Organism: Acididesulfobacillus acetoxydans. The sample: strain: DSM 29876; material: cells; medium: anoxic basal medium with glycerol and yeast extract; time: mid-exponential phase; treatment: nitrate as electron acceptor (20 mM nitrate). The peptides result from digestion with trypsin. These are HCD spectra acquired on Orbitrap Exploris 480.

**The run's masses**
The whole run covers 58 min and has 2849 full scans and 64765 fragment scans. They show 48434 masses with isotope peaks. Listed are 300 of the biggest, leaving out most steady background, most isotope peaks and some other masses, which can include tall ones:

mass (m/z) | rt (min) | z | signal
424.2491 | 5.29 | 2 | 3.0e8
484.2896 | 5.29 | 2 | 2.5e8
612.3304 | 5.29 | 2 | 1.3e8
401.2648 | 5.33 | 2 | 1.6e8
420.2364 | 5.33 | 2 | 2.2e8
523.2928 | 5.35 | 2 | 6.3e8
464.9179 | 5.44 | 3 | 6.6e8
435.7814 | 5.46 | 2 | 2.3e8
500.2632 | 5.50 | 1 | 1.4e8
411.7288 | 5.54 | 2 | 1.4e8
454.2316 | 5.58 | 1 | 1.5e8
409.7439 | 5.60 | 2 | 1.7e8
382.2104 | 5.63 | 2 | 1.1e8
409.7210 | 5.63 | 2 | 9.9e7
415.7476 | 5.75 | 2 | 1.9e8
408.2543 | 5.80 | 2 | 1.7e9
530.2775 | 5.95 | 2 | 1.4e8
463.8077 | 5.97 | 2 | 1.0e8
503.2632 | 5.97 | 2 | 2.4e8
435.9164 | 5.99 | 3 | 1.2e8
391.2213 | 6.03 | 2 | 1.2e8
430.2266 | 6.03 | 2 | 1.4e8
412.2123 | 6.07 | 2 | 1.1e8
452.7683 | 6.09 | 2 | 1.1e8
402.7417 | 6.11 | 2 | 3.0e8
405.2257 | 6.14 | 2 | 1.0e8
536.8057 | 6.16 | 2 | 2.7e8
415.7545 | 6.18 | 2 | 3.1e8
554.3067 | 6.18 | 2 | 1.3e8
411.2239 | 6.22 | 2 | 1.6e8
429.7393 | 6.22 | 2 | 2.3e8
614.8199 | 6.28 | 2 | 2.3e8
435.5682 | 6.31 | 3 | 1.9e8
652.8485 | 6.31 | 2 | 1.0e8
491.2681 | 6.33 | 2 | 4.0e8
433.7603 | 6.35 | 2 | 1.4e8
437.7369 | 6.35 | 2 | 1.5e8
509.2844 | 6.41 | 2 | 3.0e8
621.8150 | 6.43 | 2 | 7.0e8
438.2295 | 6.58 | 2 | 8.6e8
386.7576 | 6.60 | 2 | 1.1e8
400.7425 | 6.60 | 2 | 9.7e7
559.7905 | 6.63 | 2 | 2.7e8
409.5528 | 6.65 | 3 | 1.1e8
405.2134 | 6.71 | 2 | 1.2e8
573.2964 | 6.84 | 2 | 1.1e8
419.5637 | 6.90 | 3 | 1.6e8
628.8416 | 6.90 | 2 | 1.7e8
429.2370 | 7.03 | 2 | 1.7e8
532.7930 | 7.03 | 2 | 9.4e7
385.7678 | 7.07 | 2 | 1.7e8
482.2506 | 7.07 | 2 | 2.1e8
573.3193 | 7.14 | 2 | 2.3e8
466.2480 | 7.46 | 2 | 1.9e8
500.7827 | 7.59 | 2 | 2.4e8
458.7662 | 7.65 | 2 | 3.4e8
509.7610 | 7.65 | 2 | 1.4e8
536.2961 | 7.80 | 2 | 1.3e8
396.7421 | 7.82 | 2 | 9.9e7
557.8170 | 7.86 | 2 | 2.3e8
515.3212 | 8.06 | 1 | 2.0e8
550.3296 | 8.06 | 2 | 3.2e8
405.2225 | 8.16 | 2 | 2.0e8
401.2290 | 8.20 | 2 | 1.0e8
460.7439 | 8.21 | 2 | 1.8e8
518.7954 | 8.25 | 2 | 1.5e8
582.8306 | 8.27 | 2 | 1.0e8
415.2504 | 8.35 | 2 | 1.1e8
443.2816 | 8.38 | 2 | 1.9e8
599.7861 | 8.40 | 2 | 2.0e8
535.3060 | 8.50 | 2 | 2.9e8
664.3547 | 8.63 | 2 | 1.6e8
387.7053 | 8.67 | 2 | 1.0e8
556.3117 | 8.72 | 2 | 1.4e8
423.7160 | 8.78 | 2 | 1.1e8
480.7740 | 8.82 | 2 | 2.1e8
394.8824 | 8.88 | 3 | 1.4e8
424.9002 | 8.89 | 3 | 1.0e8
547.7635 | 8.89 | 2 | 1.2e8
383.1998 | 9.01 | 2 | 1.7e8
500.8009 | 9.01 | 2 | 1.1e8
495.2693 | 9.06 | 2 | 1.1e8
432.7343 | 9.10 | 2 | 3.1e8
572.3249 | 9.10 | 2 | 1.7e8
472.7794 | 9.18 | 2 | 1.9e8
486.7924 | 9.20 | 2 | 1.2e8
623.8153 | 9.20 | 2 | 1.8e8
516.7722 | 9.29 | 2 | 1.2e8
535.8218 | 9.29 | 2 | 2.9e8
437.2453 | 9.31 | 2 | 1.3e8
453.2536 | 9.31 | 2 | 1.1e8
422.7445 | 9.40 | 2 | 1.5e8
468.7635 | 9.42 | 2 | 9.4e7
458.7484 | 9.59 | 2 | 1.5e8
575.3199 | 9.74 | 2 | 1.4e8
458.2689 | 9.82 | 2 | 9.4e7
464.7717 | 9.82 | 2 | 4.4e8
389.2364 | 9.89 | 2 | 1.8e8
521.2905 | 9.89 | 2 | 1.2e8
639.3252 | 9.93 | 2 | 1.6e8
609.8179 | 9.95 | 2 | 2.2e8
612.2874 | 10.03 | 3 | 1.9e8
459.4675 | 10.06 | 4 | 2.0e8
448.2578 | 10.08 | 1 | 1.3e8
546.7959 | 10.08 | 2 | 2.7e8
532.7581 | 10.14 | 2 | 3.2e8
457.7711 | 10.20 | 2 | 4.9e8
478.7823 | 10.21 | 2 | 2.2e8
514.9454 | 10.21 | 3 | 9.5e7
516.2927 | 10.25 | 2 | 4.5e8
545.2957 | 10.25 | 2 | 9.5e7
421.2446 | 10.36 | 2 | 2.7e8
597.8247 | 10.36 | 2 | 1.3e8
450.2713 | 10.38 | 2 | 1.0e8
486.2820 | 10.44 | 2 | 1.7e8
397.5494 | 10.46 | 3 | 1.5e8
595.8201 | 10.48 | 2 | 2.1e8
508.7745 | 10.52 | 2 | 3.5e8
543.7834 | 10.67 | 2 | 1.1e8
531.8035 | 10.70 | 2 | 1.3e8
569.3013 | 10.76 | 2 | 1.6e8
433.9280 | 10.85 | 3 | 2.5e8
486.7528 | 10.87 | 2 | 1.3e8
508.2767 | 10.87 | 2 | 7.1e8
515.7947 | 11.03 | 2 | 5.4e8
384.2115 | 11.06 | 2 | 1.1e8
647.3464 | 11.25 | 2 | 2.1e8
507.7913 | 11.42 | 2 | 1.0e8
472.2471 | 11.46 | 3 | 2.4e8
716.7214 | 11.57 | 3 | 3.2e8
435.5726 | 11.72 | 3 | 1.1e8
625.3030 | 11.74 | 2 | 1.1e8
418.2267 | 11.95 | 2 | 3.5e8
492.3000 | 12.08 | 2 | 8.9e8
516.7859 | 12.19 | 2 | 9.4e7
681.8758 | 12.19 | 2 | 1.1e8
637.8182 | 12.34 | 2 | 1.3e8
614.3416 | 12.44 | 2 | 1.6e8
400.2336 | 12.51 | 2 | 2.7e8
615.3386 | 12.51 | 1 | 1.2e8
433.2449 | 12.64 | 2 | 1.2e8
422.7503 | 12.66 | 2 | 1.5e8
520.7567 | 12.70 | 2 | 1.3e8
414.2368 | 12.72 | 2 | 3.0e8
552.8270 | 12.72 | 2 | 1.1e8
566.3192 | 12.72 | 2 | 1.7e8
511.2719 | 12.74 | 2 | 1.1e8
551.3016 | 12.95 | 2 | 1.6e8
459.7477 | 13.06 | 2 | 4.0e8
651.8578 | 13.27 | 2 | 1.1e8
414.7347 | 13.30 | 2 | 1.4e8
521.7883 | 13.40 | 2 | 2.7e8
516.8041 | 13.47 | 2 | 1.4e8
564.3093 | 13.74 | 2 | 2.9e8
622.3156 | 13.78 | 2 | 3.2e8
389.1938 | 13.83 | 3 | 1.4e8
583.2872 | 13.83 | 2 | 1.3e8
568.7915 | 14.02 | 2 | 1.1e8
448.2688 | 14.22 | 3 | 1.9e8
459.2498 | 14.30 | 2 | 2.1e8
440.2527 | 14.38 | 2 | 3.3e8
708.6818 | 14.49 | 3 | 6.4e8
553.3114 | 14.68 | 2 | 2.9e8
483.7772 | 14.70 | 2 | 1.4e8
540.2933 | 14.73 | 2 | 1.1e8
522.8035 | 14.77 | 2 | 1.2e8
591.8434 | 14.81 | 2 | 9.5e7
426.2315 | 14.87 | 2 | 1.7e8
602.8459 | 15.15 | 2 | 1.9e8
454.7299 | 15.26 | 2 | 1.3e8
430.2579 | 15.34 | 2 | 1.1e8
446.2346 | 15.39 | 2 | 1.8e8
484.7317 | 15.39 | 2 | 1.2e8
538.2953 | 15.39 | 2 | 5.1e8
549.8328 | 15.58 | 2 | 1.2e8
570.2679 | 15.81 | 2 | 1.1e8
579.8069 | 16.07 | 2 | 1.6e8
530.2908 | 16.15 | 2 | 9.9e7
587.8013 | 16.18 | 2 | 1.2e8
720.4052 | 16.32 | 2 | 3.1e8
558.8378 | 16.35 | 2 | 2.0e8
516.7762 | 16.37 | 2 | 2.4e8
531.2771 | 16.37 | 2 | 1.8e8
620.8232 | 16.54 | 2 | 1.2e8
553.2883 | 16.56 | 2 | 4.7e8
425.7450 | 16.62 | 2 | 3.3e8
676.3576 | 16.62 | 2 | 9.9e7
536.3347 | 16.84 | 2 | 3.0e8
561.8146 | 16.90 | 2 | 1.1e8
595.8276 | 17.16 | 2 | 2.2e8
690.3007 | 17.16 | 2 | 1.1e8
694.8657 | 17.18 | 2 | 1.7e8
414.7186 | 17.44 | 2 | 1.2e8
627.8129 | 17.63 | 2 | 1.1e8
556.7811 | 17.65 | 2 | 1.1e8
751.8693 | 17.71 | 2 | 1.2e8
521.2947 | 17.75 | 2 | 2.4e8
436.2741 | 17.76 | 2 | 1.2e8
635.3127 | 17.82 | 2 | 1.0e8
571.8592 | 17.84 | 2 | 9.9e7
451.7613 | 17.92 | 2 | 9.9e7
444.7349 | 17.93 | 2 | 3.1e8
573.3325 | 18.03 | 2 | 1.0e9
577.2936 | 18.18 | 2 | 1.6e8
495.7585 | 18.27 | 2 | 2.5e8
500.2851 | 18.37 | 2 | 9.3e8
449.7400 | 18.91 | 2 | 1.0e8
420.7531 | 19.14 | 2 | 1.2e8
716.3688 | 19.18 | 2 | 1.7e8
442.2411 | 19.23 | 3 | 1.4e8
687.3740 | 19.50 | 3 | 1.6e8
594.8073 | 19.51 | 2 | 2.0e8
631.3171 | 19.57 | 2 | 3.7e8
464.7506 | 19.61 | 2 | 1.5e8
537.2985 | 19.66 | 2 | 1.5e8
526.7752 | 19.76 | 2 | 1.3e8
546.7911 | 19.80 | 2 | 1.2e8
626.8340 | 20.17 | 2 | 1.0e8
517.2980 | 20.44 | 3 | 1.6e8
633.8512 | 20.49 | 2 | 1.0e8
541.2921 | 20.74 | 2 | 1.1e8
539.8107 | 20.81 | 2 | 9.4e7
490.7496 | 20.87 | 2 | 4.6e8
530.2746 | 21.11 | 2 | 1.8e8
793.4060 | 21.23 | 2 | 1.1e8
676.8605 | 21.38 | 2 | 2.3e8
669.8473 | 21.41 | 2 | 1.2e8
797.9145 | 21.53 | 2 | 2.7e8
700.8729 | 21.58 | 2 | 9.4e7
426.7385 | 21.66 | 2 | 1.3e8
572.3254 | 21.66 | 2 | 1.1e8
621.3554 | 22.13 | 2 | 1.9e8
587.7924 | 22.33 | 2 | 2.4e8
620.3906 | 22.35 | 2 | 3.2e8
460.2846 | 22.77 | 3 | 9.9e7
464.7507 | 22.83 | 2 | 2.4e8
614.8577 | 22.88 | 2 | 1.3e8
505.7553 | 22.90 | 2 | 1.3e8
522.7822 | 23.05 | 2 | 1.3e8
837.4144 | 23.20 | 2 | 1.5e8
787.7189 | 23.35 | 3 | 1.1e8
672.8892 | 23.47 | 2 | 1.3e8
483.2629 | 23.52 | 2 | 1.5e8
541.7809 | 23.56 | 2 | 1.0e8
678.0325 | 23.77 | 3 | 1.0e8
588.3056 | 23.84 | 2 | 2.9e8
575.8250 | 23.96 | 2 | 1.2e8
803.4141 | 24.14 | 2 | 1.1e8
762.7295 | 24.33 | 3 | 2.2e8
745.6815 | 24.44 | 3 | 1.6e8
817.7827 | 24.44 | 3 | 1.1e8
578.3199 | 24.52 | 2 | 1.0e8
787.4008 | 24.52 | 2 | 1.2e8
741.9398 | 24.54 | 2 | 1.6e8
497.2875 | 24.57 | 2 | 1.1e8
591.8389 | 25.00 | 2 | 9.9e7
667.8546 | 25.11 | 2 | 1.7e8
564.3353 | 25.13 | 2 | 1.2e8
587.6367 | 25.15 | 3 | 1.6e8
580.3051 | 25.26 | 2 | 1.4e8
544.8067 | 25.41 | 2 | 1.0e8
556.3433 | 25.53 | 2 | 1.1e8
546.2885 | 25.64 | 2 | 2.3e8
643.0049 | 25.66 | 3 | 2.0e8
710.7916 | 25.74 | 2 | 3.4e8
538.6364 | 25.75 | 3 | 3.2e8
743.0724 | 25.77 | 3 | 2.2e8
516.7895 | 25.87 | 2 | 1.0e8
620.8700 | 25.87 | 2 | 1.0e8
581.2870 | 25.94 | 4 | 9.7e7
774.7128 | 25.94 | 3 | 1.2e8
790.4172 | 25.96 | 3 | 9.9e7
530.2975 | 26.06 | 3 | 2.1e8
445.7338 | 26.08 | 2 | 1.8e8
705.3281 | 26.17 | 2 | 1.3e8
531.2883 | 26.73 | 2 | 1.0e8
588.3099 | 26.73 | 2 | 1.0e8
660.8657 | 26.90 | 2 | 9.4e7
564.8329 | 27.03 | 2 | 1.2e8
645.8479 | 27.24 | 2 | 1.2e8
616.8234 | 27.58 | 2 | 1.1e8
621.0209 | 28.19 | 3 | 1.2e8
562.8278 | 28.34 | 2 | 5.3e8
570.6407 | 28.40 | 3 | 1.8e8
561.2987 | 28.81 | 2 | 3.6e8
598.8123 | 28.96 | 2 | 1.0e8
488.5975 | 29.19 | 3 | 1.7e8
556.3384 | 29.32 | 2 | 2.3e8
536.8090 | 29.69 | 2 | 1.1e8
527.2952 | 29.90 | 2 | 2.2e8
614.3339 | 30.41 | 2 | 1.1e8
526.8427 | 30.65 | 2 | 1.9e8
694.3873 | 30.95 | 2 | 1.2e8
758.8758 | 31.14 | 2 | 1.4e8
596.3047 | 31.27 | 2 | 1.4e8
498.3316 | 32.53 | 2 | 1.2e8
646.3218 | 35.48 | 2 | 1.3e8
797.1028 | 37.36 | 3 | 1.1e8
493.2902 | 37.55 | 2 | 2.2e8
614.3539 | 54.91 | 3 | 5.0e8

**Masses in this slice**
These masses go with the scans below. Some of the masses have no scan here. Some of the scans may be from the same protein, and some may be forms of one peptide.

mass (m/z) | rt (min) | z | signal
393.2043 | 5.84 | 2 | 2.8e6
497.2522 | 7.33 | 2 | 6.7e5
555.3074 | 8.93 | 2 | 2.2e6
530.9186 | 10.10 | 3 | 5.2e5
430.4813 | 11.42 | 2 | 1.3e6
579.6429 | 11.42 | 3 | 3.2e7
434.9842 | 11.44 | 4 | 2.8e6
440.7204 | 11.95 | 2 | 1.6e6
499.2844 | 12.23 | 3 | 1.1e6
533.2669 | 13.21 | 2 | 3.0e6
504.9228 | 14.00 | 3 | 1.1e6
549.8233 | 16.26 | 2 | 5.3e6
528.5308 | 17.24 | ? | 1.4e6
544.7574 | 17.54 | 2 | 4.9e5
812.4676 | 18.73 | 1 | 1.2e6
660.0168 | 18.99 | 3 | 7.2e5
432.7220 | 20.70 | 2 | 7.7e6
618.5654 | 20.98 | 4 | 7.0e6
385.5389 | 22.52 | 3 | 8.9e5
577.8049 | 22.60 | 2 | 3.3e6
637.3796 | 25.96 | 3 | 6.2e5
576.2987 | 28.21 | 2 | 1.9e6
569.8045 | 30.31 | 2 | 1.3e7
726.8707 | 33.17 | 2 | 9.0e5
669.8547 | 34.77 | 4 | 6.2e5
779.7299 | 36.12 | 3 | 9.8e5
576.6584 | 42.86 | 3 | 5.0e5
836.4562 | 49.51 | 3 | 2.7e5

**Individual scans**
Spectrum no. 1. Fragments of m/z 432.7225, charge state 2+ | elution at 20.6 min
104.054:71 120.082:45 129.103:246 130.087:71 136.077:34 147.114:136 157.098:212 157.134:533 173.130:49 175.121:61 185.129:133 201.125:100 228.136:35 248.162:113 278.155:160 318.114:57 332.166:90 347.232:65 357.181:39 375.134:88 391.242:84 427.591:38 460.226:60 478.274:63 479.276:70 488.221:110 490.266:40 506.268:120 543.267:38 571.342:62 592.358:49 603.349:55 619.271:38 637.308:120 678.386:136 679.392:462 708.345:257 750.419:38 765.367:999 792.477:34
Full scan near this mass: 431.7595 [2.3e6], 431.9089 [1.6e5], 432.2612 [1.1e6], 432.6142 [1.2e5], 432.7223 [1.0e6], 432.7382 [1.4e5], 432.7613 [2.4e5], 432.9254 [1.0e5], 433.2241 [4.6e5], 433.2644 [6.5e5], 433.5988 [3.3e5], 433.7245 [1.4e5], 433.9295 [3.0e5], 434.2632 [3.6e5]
ID: VGAMDLMK
Confidence: 99%
Marked peaks:
765.37	y7
708.35	y6
129.10	a2
157.10	b2
278.16	y2
147.11	y1
506.27	y4
637.31	y5
375.13	GAMD internal
391.24	y3
104.05	imm M
130.09	y1-NH3
318.11	AMD internal
228.14	b3

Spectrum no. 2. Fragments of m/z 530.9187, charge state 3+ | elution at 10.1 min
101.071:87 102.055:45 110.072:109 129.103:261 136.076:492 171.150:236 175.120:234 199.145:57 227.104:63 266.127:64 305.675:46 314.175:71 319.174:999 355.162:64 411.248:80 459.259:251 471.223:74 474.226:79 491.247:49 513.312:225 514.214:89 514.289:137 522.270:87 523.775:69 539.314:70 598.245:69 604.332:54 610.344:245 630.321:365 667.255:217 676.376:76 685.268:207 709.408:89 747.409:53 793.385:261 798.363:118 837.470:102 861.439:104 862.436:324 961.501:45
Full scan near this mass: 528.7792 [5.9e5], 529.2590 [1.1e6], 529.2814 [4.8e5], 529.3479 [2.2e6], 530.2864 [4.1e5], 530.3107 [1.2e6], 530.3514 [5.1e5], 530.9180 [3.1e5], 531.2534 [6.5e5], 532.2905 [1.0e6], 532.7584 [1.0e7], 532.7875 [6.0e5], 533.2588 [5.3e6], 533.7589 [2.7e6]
ID: HQGMSGSLYGNPNTK
Confidence: 90%
Marked peaks:
136.08	imm Y
630.32	y6
793.39	y7
129.10	y1-H2O
459.26	y4
667.26	b7-H2O
685.27	b7
798.36	b8
110.07	imm H
101.07	imm Q
598.25	b6
266.13	b2

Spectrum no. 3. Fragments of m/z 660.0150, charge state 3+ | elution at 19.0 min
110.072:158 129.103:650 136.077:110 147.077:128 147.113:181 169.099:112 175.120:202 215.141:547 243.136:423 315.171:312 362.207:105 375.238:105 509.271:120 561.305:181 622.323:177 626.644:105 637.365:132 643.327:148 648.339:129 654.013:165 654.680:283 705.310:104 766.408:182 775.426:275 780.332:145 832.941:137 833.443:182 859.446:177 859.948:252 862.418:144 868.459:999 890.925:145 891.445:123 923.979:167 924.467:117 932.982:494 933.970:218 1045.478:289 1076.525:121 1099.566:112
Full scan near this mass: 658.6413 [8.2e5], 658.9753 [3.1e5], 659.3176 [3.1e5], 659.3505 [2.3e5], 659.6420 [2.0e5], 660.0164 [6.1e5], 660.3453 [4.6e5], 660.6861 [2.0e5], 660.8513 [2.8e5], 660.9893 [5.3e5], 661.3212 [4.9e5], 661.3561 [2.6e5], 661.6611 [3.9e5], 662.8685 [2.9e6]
ID: LEADGRAKEELEKFGTGK
Confidence: 99%
Marked peaks:
868.46	y16 2+
129.10	y1-H2O
215.14	a2
932.98	y17 2+
243.14	b2
775.43	y14 2+
859.95	y16-NH3 2+
766.41	y7
833.44	y15 2+ 13C
147.11	y1
622.32	y17 3+
859.45	y16-H2O 2+
923.98	y17-H2O 2+
654.01	precursor-H2O 3+
832.94	y15 2+
637.37	y6
509.27	y5
924.47	y17-NH3 2+
362.21	y4

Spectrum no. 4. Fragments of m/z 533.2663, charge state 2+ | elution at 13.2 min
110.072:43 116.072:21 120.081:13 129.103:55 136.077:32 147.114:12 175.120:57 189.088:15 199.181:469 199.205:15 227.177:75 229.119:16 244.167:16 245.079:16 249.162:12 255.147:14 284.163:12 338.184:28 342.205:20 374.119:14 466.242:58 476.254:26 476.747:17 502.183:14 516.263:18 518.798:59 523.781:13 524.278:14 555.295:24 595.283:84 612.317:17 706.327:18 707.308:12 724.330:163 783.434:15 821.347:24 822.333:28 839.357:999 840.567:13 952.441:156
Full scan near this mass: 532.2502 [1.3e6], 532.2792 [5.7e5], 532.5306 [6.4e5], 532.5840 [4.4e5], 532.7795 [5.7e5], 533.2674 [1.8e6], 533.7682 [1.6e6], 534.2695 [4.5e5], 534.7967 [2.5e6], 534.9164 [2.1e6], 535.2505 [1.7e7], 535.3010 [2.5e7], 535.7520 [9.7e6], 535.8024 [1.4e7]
ID: LIDEEQYR
Confidence: 99%
Marked peaks:
839.36	y6
199.18	a2
724.33	y5
952.44	y7
595.28	y4
227.18	b2
466.24	y3
175.12	y1
136.08	imm Y
338.18	y2
822.33	y6-NH3
821.35	y6-H2O
342.21	b3
245.08	DE internal
229.12	ID internal
502.18	DEEQ internal
374.12	DEE internal
707.31	y5-NH3

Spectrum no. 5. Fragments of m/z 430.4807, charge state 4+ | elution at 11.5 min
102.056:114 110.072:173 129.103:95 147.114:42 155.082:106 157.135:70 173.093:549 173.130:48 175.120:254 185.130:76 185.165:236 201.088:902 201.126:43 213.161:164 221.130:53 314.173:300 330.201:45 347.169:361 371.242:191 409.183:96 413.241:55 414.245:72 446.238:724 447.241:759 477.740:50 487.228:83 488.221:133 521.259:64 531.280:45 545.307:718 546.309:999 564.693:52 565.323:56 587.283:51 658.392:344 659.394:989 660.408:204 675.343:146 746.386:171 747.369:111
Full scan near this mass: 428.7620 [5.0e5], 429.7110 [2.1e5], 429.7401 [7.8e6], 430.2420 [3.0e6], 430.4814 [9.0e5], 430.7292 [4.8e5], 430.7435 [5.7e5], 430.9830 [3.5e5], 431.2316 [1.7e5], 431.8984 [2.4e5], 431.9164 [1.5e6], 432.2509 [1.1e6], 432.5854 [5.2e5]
ID: DRDTVVT[-18.0106]GQSLGHPVR
Confidence: 30%
Next best: DRDTVVTGQS[-18.0106]LGHPVR - 5%
Marked peaks (first sequence):
175.12	y1
371.24	y3
110.07	imm H
521.26	b10 2+
565.32	y5
587.28	b5
477.74	b9 2+

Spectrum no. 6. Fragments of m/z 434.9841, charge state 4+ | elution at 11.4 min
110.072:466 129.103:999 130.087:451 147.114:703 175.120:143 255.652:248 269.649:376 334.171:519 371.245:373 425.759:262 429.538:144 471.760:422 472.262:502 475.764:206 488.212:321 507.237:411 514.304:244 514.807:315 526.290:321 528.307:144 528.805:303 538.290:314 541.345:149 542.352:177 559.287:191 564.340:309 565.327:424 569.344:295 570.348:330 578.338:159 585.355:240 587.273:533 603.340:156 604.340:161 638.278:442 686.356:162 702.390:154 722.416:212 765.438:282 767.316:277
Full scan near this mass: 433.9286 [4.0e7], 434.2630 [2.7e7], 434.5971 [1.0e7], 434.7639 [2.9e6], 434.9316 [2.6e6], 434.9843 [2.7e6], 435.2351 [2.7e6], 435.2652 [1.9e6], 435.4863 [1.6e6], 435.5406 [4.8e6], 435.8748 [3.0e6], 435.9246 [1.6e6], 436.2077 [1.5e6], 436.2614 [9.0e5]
ID: DRDTVVTGQSLGHPVR
Confidence: 99%
Marked peaks:
587.27	b5
110.07	imm H
565.33	y5
371.25	y3
526.29	y10 2+
488.21	b4
765.44	y7
475.76	y9 2+
559.29	a5
686.36	b6
175.12	y1

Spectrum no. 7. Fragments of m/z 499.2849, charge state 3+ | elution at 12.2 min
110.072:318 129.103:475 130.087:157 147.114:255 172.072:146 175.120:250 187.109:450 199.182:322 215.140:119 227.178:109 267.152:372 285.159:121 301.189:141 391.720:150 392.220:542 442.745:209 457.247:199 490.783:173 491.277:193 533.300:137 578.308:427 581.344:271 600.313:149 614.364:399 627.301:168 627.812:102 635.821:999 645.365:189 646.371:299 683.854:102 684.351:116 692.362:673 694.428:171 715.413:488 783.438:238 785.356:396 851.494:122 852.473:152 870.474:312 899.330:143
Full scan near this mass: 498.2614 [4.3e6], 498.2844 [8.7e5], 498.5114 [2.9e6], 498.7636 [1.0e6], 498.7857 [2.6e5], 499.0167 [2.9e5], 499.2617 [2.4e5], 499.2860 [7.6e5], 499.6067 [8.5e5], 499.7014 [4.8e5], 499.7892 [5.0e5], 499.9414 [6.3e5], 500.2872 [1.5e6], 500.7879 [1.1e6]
ID: ERVPVITTGAGNPGK
Confidence: 90%
Marked peaks:
129.10	y1-H2O
187.11	y2-NH3
581.34	b5
147.11	y1
694.43	b6
130.09	y1-NH3
600.31	y7
301.19	y3

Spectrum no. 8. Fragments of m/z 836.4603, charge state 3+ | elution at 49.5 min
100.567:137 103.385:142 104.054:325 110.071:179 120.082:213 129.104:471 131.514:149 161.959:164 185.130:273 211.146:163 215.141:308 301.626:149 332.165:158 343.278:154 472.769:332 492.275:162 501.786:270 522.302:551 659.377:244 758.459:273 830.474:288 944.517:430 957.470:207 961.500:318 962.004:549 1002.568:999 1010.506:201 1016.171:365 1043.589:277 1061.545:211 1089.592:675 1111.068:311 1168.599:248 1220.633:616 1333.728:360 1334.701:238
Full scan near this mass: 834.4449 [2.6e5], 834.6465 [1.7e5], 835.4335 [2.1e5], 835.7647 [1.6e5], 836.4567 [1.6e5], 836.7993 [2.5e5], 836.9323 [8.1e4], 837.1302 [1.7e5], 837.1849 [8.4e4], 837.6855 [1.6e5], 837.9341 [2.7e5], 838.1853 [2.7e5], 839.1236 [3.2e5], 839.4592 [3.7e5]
ID: LTSKPFGVNVMLMSPFVEEIIR
Confidence: 90%
Marked peaks:
1002.57	y8
1089.59	y9
1220.63	y10
522.30	b10 2+
944.52	b9
1333.73	y11
472.77	b9 2+
104.05	imm M
215.14	b2
830.47	b8
1043.59	b10
501.79	y8 2+
659.38	y5
120.08	imm F
332.17	LMS internal

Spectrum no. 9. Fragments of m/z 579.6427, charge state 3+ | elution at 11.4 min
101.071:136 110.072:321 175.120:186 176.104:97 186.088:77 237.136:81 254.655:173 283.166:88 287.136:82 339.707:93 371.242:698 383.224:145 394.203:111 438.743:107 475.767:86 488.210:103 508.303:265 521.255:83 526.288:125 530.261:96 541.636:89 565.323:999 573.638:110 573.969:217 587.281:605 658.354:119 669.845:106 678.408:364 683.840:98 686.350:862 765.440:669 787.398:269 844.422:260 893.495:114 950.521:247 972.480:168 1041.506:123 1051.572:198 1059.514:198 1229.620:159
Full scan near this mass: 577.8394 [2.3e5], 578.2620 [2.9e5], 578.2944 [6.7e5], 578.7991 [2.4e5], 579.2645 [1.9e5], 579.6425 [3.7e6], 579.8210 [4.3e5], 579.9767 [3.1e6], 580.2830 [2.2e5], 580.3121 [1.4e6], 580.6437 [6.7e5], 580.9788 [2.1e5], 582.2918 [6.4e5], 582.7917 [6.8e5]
The same neutral mass as scan 6, in a different charge state and at about the same time. Recurring here: scan 6's b5, b6, y1, y3, y5, y7, y9 2+ and y10 2+.
ID: DRDTVVTGQSLGHPVR
Confidence: 99%
Marked peaks:
565.32	y5
686.35	b6
371.24	y3
765.44	y7
587.28	b5
678.41	y6
110.07	imm H
787.40	b7
508.30	y4
844.42	b8
950.52	y9
573.97	precursor-NH3 3+
1051.57	y10
1059.51	b10
175.12	y1
254.66	y4 2+
972.48	b9
1229.62	b12
383.22	y7 2+
101.07	imm Q
526.29	y10 2+
1041.51	b10-H2O
658.35	a6
893.50	y8
394.20	b7 2+
573.64	precursor-H2O 3+
438.74	y8-NH3 2+
488.21	b4
683.84	b13 2+
530.26	b10 2+
339.71	y6 2+
283.17	y5 2+
475.77	y9 2+
521.26	b10-H2O 2+
287.14	TGQ internal
186.09	GQ internal

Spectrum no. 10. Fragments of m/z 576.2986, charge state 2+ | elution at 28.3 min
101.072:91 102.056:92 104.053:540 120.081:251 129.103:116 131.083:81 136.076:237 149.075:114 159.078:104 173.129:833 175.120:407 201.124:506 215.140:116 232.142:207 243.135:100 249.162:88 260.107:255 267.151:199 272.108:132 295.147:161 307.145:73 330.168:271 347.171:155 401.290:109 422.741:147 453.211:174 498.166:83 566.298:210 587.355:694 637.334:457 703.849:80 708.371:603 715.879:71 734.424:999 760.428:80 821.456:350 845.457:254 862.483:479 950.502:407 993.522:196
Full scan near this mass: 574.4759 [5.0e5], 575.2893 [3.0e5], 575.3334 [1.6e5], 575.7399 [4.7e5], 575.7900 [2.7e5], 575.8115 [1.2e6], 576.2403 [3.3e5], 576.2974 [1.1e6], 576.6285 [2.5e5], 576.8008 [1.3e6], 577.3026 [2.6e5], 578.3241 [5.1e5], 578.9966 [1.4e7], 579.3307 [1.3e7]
ID: GTMQFGEILR
Confidence: 99%
Marked peaks:
734.42	y6
587.36	y5
104.05	imm M
862.48	y7
175.12	y1
260.11	MQ internal
845.46	y7-NH3
120.08	imm F
993.52	y8
422.74	y7-H2O 2+
272.11	b3-H2O
215.14	EI-CO internal
401.29	y3
159.08	b2
243.14	EI internal
102.06	imm E
101.07	imm Q
131.08	a2
Probable co-eluting peptide: SLELAAIYDR/2 at m/z 575.81, with b2 201.12, b3 330.17, y3 453.21, y4 566.30, y5 637.33, y6 708.37, y7 821.46, y8 950.50

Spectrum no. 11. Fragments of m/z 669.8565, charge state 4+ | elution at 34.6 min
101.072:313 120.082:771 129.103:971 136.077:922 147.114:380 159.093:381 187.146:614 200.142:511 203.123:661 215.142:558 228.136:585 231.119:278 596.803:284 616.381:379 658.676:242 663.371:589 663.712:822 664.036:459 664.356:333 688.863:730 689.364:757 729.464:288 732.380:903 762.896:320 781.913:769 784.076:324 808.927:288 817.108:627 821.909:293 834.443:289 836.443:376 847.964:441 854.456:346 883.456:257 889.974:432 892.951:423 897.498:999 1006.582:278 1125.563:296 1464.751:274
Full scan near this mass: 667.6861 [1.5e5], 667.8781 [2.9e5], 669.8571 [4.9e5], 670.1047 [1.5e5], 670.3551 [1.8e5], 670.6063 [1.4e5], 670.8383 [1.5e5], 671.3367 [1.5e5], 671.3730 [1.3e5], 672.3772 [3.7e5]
ID: VQVQEERDHALAFFNYLNKIGGK
Confidence: 90%
Marked peaks:
129.10	y1-H2O
136.08	imm Y
120.08	imm F
689.36	b12 2+ 13C
688.86	b12 2+
817.11	y21 3+
228.14	b2
200.14	a2
892.95	b15 2+
147.11	y1
616.38	y6
784.08	y20 3+
101.07	imm Q
729.46	y7
596.80	b10 2+
1006.58	y9

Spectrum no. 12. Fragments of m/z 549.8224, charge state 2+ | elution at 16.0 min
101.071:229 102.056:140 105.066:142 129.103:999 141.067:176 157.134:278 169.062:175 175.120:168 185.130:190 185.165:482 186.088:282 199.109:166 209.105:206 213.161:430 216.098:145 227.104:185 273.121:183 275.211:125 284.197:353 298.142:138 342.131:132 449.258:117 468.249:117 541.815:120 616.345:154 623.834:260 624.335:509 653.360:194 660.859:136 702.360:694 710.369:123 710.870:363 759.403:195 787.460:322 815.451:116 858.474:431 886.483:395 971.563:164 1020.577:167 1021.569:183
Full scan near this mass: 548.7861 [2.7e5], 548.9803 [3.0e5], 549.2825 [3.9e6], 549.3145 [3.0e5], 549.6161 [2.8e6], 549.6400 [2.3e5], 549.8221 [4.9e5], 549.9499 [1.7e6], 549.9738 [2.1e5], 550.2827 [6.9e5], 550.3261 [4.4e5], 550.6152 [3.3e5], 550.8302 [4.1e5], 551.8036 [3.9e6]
ID: VLALPHTYGK
Confidence: 90%
Marked peaks:
129.10	y1-H2O
702.36	y6
185.17	a2
213.16	b2
886.48	y8
284.20	b3
468.25	y4
815.45	y7

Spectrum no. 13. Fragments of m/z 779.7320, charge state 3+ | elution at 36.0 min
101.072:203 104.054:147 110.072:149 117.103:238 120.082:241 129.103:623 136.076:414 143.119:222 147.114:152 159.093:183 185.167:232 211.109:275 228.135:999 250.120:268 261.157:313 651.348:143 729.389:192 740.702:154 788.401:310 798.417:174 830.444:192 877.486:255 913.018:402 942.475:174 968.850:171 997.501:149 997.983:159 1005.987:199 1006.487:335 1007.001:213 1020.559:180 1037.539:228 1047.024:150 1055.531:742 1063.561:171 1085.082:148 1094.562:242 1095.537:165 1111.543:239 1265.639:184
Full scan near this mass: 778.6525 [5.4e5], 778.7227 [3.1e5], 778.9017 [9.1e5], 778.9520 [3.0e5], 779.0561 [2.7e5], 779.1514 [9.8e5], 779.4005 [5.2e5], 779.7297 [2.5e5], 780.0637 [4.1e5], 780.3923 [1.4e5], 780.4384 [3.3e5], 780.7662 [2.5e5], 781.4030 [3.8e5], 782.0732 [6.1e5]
ID: VQVQEERDH[+15.9949]ALAFFNYLNK
Confidence: 35%
Marked peaks:
228.14	b2
1055.53	y17 2+
129.10	y1-H2O
136.08	imm Y
1006.49	y16 2+ 13C
261.16	y2
211.11	b2-NH3
120.08	imm F
101.07	imm Q
1005.99	y16 2+
798.42	y6
147.11	y1
110.07	imm H
651.35	y5

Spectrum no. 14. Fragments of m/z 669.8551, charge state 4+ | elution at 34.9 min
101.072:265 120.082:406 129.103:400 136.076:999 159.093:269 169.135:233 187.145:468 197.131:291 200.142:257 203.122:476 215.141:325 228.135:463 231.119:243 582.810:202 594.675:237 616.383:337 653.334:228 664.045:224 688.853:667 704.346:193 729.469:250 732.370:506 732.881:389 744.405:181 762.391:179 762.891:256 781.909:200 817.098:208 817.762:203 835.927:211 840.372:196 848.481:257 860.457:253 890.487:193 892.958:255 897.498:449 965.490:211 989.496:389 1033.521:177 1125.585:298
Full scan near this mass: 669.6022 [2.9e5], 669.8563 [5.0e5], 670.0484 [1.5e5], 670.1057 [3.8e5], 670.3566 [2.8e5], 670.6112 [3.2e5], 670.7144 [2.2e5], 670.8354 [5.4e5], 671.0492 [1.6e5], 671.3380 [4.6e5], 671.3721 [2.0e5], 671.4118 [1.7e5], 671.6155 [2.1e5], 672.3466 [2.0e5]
Same precursor as scan 11 and at about the same time. The peaks in common include scan 11's b2, b12 2+, b15 2+, y6, y7 and y21 3+.
ID: VQVQEERDHALAFFNYLNKIGGK
Confidence: 90%
Marked peaks:
136.08	imm Y
688.85	b12 2+
228.14	b2
120.08	imm F
129.10	y1-H2O
616.38	y6
101.07	imm Q
200.14	a2
762.89	b13 2+ 13C
892.96	b15 2+
729.47	y7
653.33	b11 2+
835.93	b14 2+
817.10	y21 3+
762.39	b13 2+

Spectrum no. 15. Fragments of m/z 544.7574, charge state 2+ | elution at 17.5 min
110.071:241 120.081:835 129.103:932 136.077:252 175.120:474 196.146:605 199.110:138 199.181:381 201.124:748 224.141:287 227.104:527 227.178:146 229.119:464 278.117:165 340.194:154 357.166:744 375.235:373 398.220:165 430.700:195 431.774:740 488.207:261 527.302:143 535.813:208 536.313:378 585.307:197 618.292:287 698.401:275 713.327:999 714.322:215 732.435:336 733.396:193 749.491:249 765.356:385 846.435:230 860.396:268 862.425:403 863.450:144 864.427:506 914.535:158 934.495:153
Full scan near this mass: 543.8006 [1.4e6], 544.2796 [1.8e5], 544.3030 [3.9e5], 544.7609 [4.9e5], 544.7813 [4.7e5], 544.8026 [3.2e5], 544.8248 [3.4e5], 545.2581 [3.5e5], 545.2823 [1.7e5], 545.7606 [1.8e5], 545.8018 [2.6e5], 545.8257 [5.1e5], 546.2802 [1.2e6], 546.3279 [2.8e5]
ID: DIFPQTSSHG
Confidence: 90%
Marked peaks:
713.33	y7
120.08	imm F
201.12	a2
357.17	y7 2+
229.12	b2
860.40	y8
488.21	y5
110.07	imm H
430.70	y8 2+

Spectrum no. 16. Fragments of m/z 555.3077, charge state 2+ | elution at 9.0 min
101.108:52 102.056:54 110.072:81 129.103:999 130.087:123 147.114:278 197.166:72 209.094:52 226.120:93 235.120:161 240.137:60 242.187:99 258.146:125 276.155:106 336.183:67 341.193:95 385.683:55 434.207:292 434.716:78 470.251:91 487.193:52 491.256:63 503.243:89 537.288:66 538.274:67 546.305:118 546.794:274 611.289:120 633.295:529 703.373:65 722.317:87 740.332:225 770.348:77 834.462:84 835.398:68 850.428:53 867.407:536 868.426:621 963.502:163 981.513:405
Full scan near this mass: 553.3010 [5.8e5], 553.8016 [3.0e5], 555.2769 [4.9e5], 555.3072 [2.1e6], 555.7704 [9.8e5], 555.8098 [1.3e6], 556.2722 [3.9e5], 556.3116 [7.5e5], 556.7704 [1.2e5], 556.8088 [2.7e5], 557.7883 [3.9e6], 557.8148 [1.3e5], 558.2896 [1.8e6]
ID: KLKEGFMEK
Confidence: 99%
Marked peaks:
129.10	y1-H2O
868.43	y7
981.51	y8
147.11	y1
546.79	precursor-NH3 2+
740.33	y6
963.50	b8
258.15	y2-H2O
130.09	y1-NH3
611.29	y5
546.31	precursor-H2O 2+
276.16	y2
242.19	b2
722.32	y6-H2O
834.46	b7
434.72	y7 2+
491.26	y8 2+
102.06	imm E
101.11	a1

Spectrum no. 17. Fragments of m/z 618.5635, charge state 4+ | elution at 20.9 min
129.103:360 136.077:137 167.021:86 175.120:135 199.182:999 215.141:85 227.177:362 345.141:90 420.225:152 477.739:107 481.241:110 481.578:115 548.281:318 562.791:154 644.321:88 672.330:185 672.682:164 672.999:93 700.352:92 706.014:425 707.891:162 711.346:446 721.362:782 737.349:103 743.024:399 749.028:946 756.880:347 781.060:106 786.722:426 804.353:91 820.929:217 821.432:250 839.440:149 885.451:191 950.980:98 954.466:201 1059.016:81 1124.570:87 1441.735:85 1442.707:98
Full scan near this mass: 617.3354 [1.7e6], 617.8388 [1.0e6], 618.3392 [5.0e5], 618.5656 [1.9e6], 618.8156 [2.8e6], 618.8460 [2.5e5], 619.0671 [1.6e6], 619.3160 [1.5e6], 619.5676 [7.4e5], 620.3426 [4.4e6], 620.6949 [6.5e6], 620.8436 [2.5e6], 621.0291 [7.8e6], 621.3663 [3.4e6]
ID: LLETNMEKAPGYGLDKYSQSAR
Confidence: 99%
Marked peaks:
199.18	a2
749.03	y20 3+
721.36	y13 2+
711.35	y6
786.72	y21 3+
706.01	y19 3+
227.18	b2
756.88	y14 2+
548.28	y5
821.43	y7-H2O
820.93	y15 2+
954.47	y8
885.45	y16 2+
672.33	y18 3+
562.79	y10 2+
420.23	y7 2+
839.44	y7
136.08	imm Y
175.12	y1
481.58	y13 3+ 13C
481.24	y13 3+
477.74	y8 2+
345.14	ETN internal
644.32	y11 2+
1124.57	y10

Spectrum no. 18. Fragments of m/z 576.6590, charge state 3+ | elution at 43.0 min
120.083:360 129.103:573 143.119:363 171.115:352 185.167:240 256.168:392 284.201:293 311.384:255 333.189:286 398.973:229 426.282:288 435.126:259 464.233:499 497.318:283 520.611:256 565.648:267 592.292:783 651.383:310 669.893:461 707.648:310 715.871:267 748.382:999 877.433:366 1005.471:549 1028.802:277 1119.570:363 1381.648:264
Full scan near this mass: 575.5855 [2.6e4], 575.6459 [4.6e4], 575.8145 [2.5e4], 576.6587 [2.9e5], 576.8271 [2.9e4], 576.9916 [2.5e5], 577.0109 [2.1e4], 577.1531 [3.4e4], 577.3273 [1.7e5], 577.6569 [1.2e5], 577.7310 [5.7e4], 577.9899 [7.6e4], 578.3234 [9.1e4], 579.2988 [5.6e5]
ID: GLLAALALGAEGVQMGTR
Confidence: 90%
Marked peaks:
748.38	y7
592.29	y5
1005.47	y10
464.23	y4
256.17	LAA internal
877.43	y8
143.12	a2
171.12	b2
284.20	b3
426.28	b5
333.19	y3

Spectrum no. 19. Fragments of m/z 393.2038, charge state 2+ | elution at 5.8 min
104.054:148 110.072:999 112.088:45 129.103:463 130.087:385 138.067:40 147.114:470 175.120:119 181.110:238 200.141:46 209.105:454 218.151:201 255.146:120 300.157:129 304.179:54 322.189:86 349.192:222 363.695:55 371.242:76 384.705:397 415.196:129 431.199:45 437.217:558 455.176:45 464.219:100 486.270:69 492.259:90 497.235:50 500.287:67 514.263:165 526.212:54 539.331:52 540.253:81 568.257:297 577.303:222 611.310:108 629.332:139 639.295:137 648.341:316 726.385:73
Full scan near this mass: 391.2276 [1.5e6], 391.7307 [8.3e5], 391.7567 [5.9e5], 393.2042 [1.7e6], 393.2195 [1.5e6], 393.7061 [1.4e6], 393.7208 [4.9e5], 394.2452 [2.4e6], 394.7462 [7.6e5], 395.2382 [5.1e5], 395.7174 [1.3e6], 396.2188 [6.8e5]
ID: HAIDMAK
Confidence: 99%
Marked peaks:
110.07	imm H
437.22	b4
147.11	y1
129.10	y1-H2O
209.11	b2
130.09	y1-NH3
648.34	y6
568.26	b5
181.11	a2
349.19	y3
577.30	y5
218.15	y2
104.05	imm M
639.30	b6
300.16	AID internal
464.22	y4
322.19	b3
304.18	b3-H2O
200.14	y2-H2O
431.20	AIDM internal

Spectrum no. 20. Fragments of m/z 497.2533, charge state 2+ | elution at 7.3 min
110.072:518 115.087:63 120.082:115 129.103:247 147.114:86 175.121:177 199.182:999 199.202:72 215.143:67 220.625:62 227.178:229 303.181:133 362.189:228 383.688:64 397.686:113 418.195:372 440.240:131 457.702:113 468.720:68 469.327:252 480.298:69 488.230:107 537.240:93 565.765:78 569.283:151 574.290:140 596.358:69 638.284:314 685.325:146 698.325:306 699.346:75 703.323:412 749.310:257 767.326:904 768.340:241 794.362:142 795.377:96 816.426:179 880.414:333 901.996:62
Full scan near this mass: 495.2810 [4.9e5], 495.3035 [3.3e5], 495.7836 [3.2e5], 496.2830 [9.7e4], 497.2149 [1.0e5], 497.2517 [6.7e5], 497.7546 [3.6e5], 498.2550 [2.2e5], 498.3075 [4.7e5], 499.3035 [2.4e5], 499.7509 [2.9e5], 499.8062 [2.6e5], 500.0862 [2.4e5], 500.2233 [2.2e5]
ID: LLETNM[+15.9949]EK
Confidence: 99%
Marked peaks:
199.18	a2
767.33	y6
880.41	y7
638.28	y5
749.31	y6-H2O
129.10	y1-H2O
227.18	b2
574.29	y5-CH4SO
537.24	y4
147.11	y1

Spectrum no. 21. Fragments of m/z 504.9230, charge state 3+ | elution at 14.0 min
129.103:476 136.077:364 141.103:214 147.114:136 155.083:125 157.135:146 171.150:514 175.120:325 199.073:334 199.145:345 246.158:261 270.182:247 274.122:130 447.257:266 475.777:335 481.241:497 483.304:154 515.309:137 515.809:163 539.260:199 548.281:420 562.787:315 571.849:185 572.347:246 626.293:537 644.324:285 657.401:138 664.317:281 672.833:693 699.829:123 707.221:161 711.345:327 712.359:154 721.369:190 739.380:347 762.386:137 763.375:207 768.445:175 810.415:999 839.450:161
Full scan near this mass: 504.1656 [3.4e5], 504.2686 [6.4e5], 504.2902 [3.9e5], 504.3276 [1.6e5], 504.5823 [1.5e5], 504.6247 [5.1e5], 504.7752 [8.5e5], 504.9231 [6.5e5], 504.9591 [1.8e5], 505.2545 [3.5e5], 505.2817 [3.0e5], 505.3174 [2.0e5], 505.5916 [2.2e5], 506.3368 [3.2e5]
Against scan 17, this peptide measures about 958.48 Da lighter. Recurring here: scan 17's y1, y5, y6, y7, y10 2+, y11 2+, y13 2+ and y13 3+.
ID: APGYGLDKYSQSAR
Confidence: 99%
Marked peaks:
672.83	y12 2+
481.24	y13 3+
548.28	y5
136.08	imm Y
711.35	y6
175.12	y1
562.79	y10 2+
644.32	y11 2+
664.32	y12-NH3 2+
246.16	y2
141.10	a2
721.37	y13 2+
839.45	y7
712.36	y13-H2O 2+
Probable co-eluting peptide: VVALSGGYSR/2 at m/z 504.78, with b2 199.15, b3 270.18, y5 539.26, y6 626.29, y7 739.38, y8 810.42

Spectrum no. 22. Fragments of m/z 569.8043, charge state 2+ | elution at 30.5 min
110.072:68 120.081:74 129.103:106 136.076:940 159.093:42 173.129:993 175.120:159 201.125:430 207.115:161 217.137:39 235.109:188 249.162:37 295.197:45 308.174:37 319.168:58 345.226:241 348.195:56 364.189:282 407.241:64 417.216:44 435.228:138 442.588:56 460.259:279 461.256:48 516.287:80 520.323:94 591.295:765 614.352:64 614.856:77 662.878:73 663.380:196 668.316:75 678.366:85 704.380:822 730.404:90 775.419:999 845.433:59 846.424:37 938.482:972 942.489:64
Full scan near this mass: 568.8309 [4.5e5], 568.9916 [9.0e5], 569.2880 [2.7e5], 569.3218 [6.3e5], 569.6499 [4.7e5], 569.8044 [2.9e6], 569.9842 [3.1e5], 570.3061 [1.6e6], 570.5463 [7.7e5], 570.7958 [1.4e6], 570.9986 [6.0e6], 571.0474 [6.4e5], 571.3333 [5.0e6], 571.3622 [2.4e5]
ID: SLYAIMDVAR
Confidence: 99%
Marked peaks:
775.42	y7
173.13	a2
938.48	y8
136.08	imm Y
704.38	y6
591.30	y5
201.13	b2
364.19	b3
460.26	y4
345.23	y3
235.11	YA internal
207.12	YA-CO internal
175.12	y1
435.23	b4
348.20	LYA internal
417.22	b4-H2O
Probable co-eluting peptide: LVHGIPFPDNGVWVR/3 at m/z 569.31, with b4 407.24, y6 730.40, y7 845.43, y8 942.49

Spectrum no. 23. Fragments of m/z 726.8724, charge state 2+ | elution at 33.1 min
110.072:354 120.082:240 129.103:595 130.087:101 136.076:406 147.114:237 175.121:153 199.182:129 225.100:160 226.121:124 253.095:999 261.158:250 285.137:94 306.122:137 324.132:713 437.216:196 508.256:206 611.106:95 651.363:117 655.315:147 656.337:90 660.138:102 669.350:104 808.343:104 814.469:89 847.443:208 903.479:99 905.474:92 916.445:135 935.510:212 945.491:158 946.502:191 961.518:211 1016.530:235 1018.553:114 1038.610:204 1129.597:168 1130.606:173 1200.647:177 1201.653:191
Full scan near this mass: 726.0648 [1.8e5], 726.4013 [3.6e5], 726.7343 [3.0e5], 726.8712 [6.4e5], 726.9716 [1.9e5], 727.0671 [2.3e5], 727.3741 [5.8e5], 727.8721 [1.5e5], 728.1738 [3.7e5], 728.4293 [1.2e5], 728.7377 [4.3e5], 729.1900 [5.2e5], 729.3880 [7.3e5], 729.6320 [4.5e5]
ID: DHALAFFNYLNK
Confidence: 99%
Marked peaks:
253.10	b2
324.13	b3
129.10	y1-H2O
136.08	imm Y
110.07	imm H
261.16	y2
120.08	imm F
147.11	y1
1016.53	y8
508.26	b5
437.22	b4
1201.65	y10 13C
1200.65	y10
1130.61	y9 13C
1129.60	y9
225.10	a2
945.49	y7
655.32	b6
306.12	b3-H2O
916.45	b8
651.36	y5
669.35	y11 2+
130.09	y1-NH3

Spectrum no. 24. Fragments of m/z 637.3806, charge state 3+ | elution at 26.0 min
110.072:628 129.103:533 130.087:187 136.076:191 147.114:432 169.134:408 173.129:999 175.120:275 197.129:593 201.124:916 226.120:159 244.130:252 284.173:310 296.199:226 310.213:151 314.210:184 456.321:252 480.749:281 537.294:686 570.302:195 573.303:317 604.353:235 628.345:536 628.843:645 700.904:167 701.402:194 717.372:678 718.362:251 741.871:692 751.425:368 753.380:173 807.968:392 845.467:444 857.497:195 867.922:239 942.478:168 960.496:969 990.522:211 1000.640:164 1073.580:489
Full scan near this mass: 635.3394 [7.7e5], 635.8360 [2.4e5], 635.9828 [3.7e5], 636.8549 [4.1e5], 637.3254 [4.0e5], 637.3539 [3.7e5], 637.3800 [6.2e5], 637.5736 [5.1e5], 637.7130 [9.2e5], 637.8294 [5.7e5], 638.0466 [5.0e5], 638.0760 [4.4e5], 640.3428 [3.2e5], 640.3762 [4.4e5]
ID: VPVITTGAGNPGKYVPVLK
Confidence: 90%
Marked peaks:
197.13	b2
129.10	y1-H2O
147.11	y1
169.13	a2
807.97	y16 2+
751.43	y15 2+
456.32	y4
604.35	y18 3+
296.20	b3
990.52	b11-NH3
857.50	y17 2+
701.40	y14 2+ 13C
136.08	imm Y
130.09	y1-NH3
314.21	VIT internal
700.90	y14 2+
310.21	PVI internal

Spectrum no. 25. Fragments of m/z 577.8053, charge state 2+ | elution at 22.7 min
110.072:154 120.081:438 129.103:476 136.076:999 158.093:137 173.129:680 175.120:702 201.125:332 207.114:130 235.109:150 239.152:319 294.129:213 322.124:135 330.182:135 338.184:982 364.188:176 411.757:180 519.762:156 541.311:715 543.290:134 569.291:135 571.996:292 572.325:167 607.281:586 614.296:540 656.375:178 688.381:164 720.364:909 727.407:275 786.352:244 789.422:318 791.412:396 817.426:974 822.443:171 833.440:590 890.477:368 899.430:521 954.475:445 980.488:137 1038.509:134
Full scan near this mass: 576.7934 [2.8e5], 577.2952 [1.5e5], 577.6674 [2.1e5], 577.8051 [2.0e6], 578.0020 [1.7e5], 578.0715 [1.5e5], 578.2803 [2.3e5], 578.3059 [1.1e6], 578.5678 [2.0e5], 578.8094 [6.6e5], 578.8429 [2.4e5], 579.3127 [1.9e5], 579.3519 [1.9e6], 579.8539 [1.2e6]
ID: VRLGDFEYR
Confidence: 90%
Marked peaks:
136.08	imm Y
338.18	y2
817.43	b7
541.31	b5
175.12	y1
614.30	y4
899.43	y7
120.08	imm F
239.15	b2-NH3
786.35	y6
688.38	b6
158.09	y1-NH3
980.49	b8
569.29	precursor-NH3 2+
1038.51	y8-NH3

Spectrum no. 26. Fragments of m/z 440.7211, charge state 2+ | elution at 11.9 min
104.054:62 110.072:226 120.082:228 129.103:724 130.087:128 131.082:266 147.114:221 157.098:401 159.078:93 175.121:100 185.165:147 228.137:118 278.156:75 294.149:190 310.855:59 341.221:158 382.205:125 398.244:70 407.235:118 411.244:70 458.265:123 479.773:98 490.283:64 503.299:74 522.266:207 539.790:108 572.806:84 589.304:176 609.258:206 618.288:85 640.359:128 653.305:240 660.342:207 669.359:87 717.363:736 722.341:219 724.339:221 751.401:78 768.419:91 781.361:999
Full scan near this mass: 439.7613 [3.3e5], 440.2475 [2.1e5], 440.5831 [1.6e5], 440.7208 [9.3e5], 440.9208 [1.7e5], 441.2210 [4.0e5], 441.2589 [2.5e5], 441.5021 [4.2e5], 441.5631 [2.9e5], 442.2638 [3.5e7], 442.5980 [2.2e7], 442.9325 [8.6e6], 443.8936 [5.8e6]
Relative to scan 1, the neutral mass is about 16.00 Da heavier. Recurring here: that scan's b2, b3 and y1. Moved by the same mass: that scan's y2 to 294.15, y3 to 407.24, y4 to 522.27, y5 to 653.31, y6 to 724.34.
ID: VGAMDLM[+15.9949]K
Confidence: 99%
Marked peaks:
781.36	y7
717.36	y7-CH4SO
129.10	a2
157.10	b2
653.31	y5
147.11	y1
724.34	y6
522.27	y4
660.34	y6-CH4SO
294.15	y2
589.30	y5-CH4SO
130.09	y1-NH3
458.27	y4-CH4SO
407.24	y3
228.14	b3
104.05	imm M

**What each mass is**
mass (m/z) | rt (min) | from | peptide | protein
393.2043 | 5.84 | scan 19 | HAIDMAK | Threonine aldolase (A0A8S0W994)
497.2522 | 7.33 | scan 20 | LLETNM[+15.9949]EK | Threonine aldolase (A0A8S0W994)
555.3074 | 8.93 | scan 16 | KLKEGFMEK | Threonine aldolase (A0A8S0W994)
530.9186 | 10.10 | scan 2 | HQGMSGSLYGNPNTK | Citrate lyase alpha chain (A0A8S0X5V0)
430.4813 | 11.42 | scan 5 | DRDTVVT[-18.0106]GQSLGHPVR (only a guess) | Probable nitronate monooxygenase (A0A8S0W9N1), if the peptide is right
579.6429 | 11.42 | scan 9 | DRDTVVTGQSLGHPVR | Probable nitronate monooxygenase (A0A8S0W9N1)
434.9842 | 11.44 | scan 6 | DRDTVVTGQSLGHPVR | Probable nitronate monooxygenase (A0A8S0W9N1)
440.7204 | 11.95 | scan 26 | VGAMDLM[+15.9949]K | Hut operon positive regulatory protein (A0A8S0WWE3)
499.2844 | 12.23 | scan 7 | ERVPVITTGAGNPGK | Probable nitronate monooxygenase (A0A8S0W9N1)
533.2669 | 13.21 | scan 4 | LIDEEQYR | Hut operon positive regulatory protein (A0A8S0WWE3)
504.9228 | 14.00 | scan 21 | APGYGLDKYSQSAR | Threonine aldolase (A0A8S0W994)
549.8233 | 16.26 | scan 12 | VLALPHTYGK | Threonine aldolase (A0A8S0W994)
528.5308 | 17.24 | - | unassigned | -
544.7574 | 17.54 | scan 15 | DIFPQTSSHG | Restriction endonuclease type II-like (A0A8S0WEW8)
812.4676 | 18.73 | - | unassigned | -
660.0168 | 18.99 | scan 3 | LEADGRAKEELEKFGTGK | Probable nitronate monooxygenase (A0A8S0W9N1)
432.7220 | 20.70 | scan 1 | VGAMDLMK | Hut operon positive regulatory protein (A0A8S0WWE3)
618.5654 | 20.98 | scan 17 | LLETNMEKAPGYGLDKYSQSAR | Threonine aldolase (A0A8S0W994)
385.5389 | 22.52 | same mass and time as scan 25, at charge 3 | VRLGDFEYR | Beta-lactamase domain-containing protein (A0A8S0W320)
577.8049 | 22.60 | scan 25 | VRLGDFEYR | Beta-lactamase domain-containing protein (A0A8S0W320)
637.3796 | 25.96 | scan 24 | VPVITTGAGNPGKYVPVLK | Probable nitronate monooxygenase (A0A8S0W9N1)
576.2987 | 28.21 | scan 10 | GTMQFGEILR | Hut operon positive regulatory protein (A0A8S0WWE3)
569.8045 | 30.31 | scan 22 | SLYAIMDVAR | Ferritin (A0A8S0W638)
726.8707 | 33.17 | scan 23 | DHALAFFNYLNK | Ferritin (A0A8S0W638)
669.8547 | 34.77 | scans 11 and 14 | VQVQEERDHALAFFNYLNKIGGK | Ferritin (A0A8S0W638)
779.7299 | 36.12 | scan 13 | VQVQEERDH[+15.9949]ALAFFNYLNK (only a guess) | Ferritin (A0A8S0W638), if the peptide is right
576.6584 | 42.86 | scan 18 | GLLAALALGAEGVQMGTR | Probable nitronate monooxygenase (A0A8S0W9N1)
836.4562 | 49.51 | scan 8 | LTSKPFGVNVMLMSPFVEEIIR | Probable nitronate monooxygenase (A0A8S0W9N1)

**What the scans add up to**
- Scans 1, 4, 10 and 26: 3 peptides of Hut operon positive regulatory protein (DEACI_0873, A0A8S0WWE3). These scans cover residues 46-53, 67-74 and 93-102 of its 153 residues.
- Scans 3, 6, 7, 8, 9, 18 and 24: 6 peptides of Probable nitronate monooxygenase (DEACI_0862, A0A8S0W9N1). These scans cover residues 70-91, 96-116, 185-202, 224-239 and 252-269 of its 323 residues. Scan 5 may belong here too.
- Scans 11, 14, 22 and 23: 3 peptides of Ferritin (DEACI_0081, A0A8S0W638). These scans cover residues 45-67 and 100-109 of its 175 residues. Scan 13 may belong here too.
- Scans 12, 16, 17, 19, 20 and 21: 6 peptides of Threonine aldolase (DEACI_2812, A0A8S0W994). These scans cover residues 20-41, 102-111 and 262-277 of its 341 residues.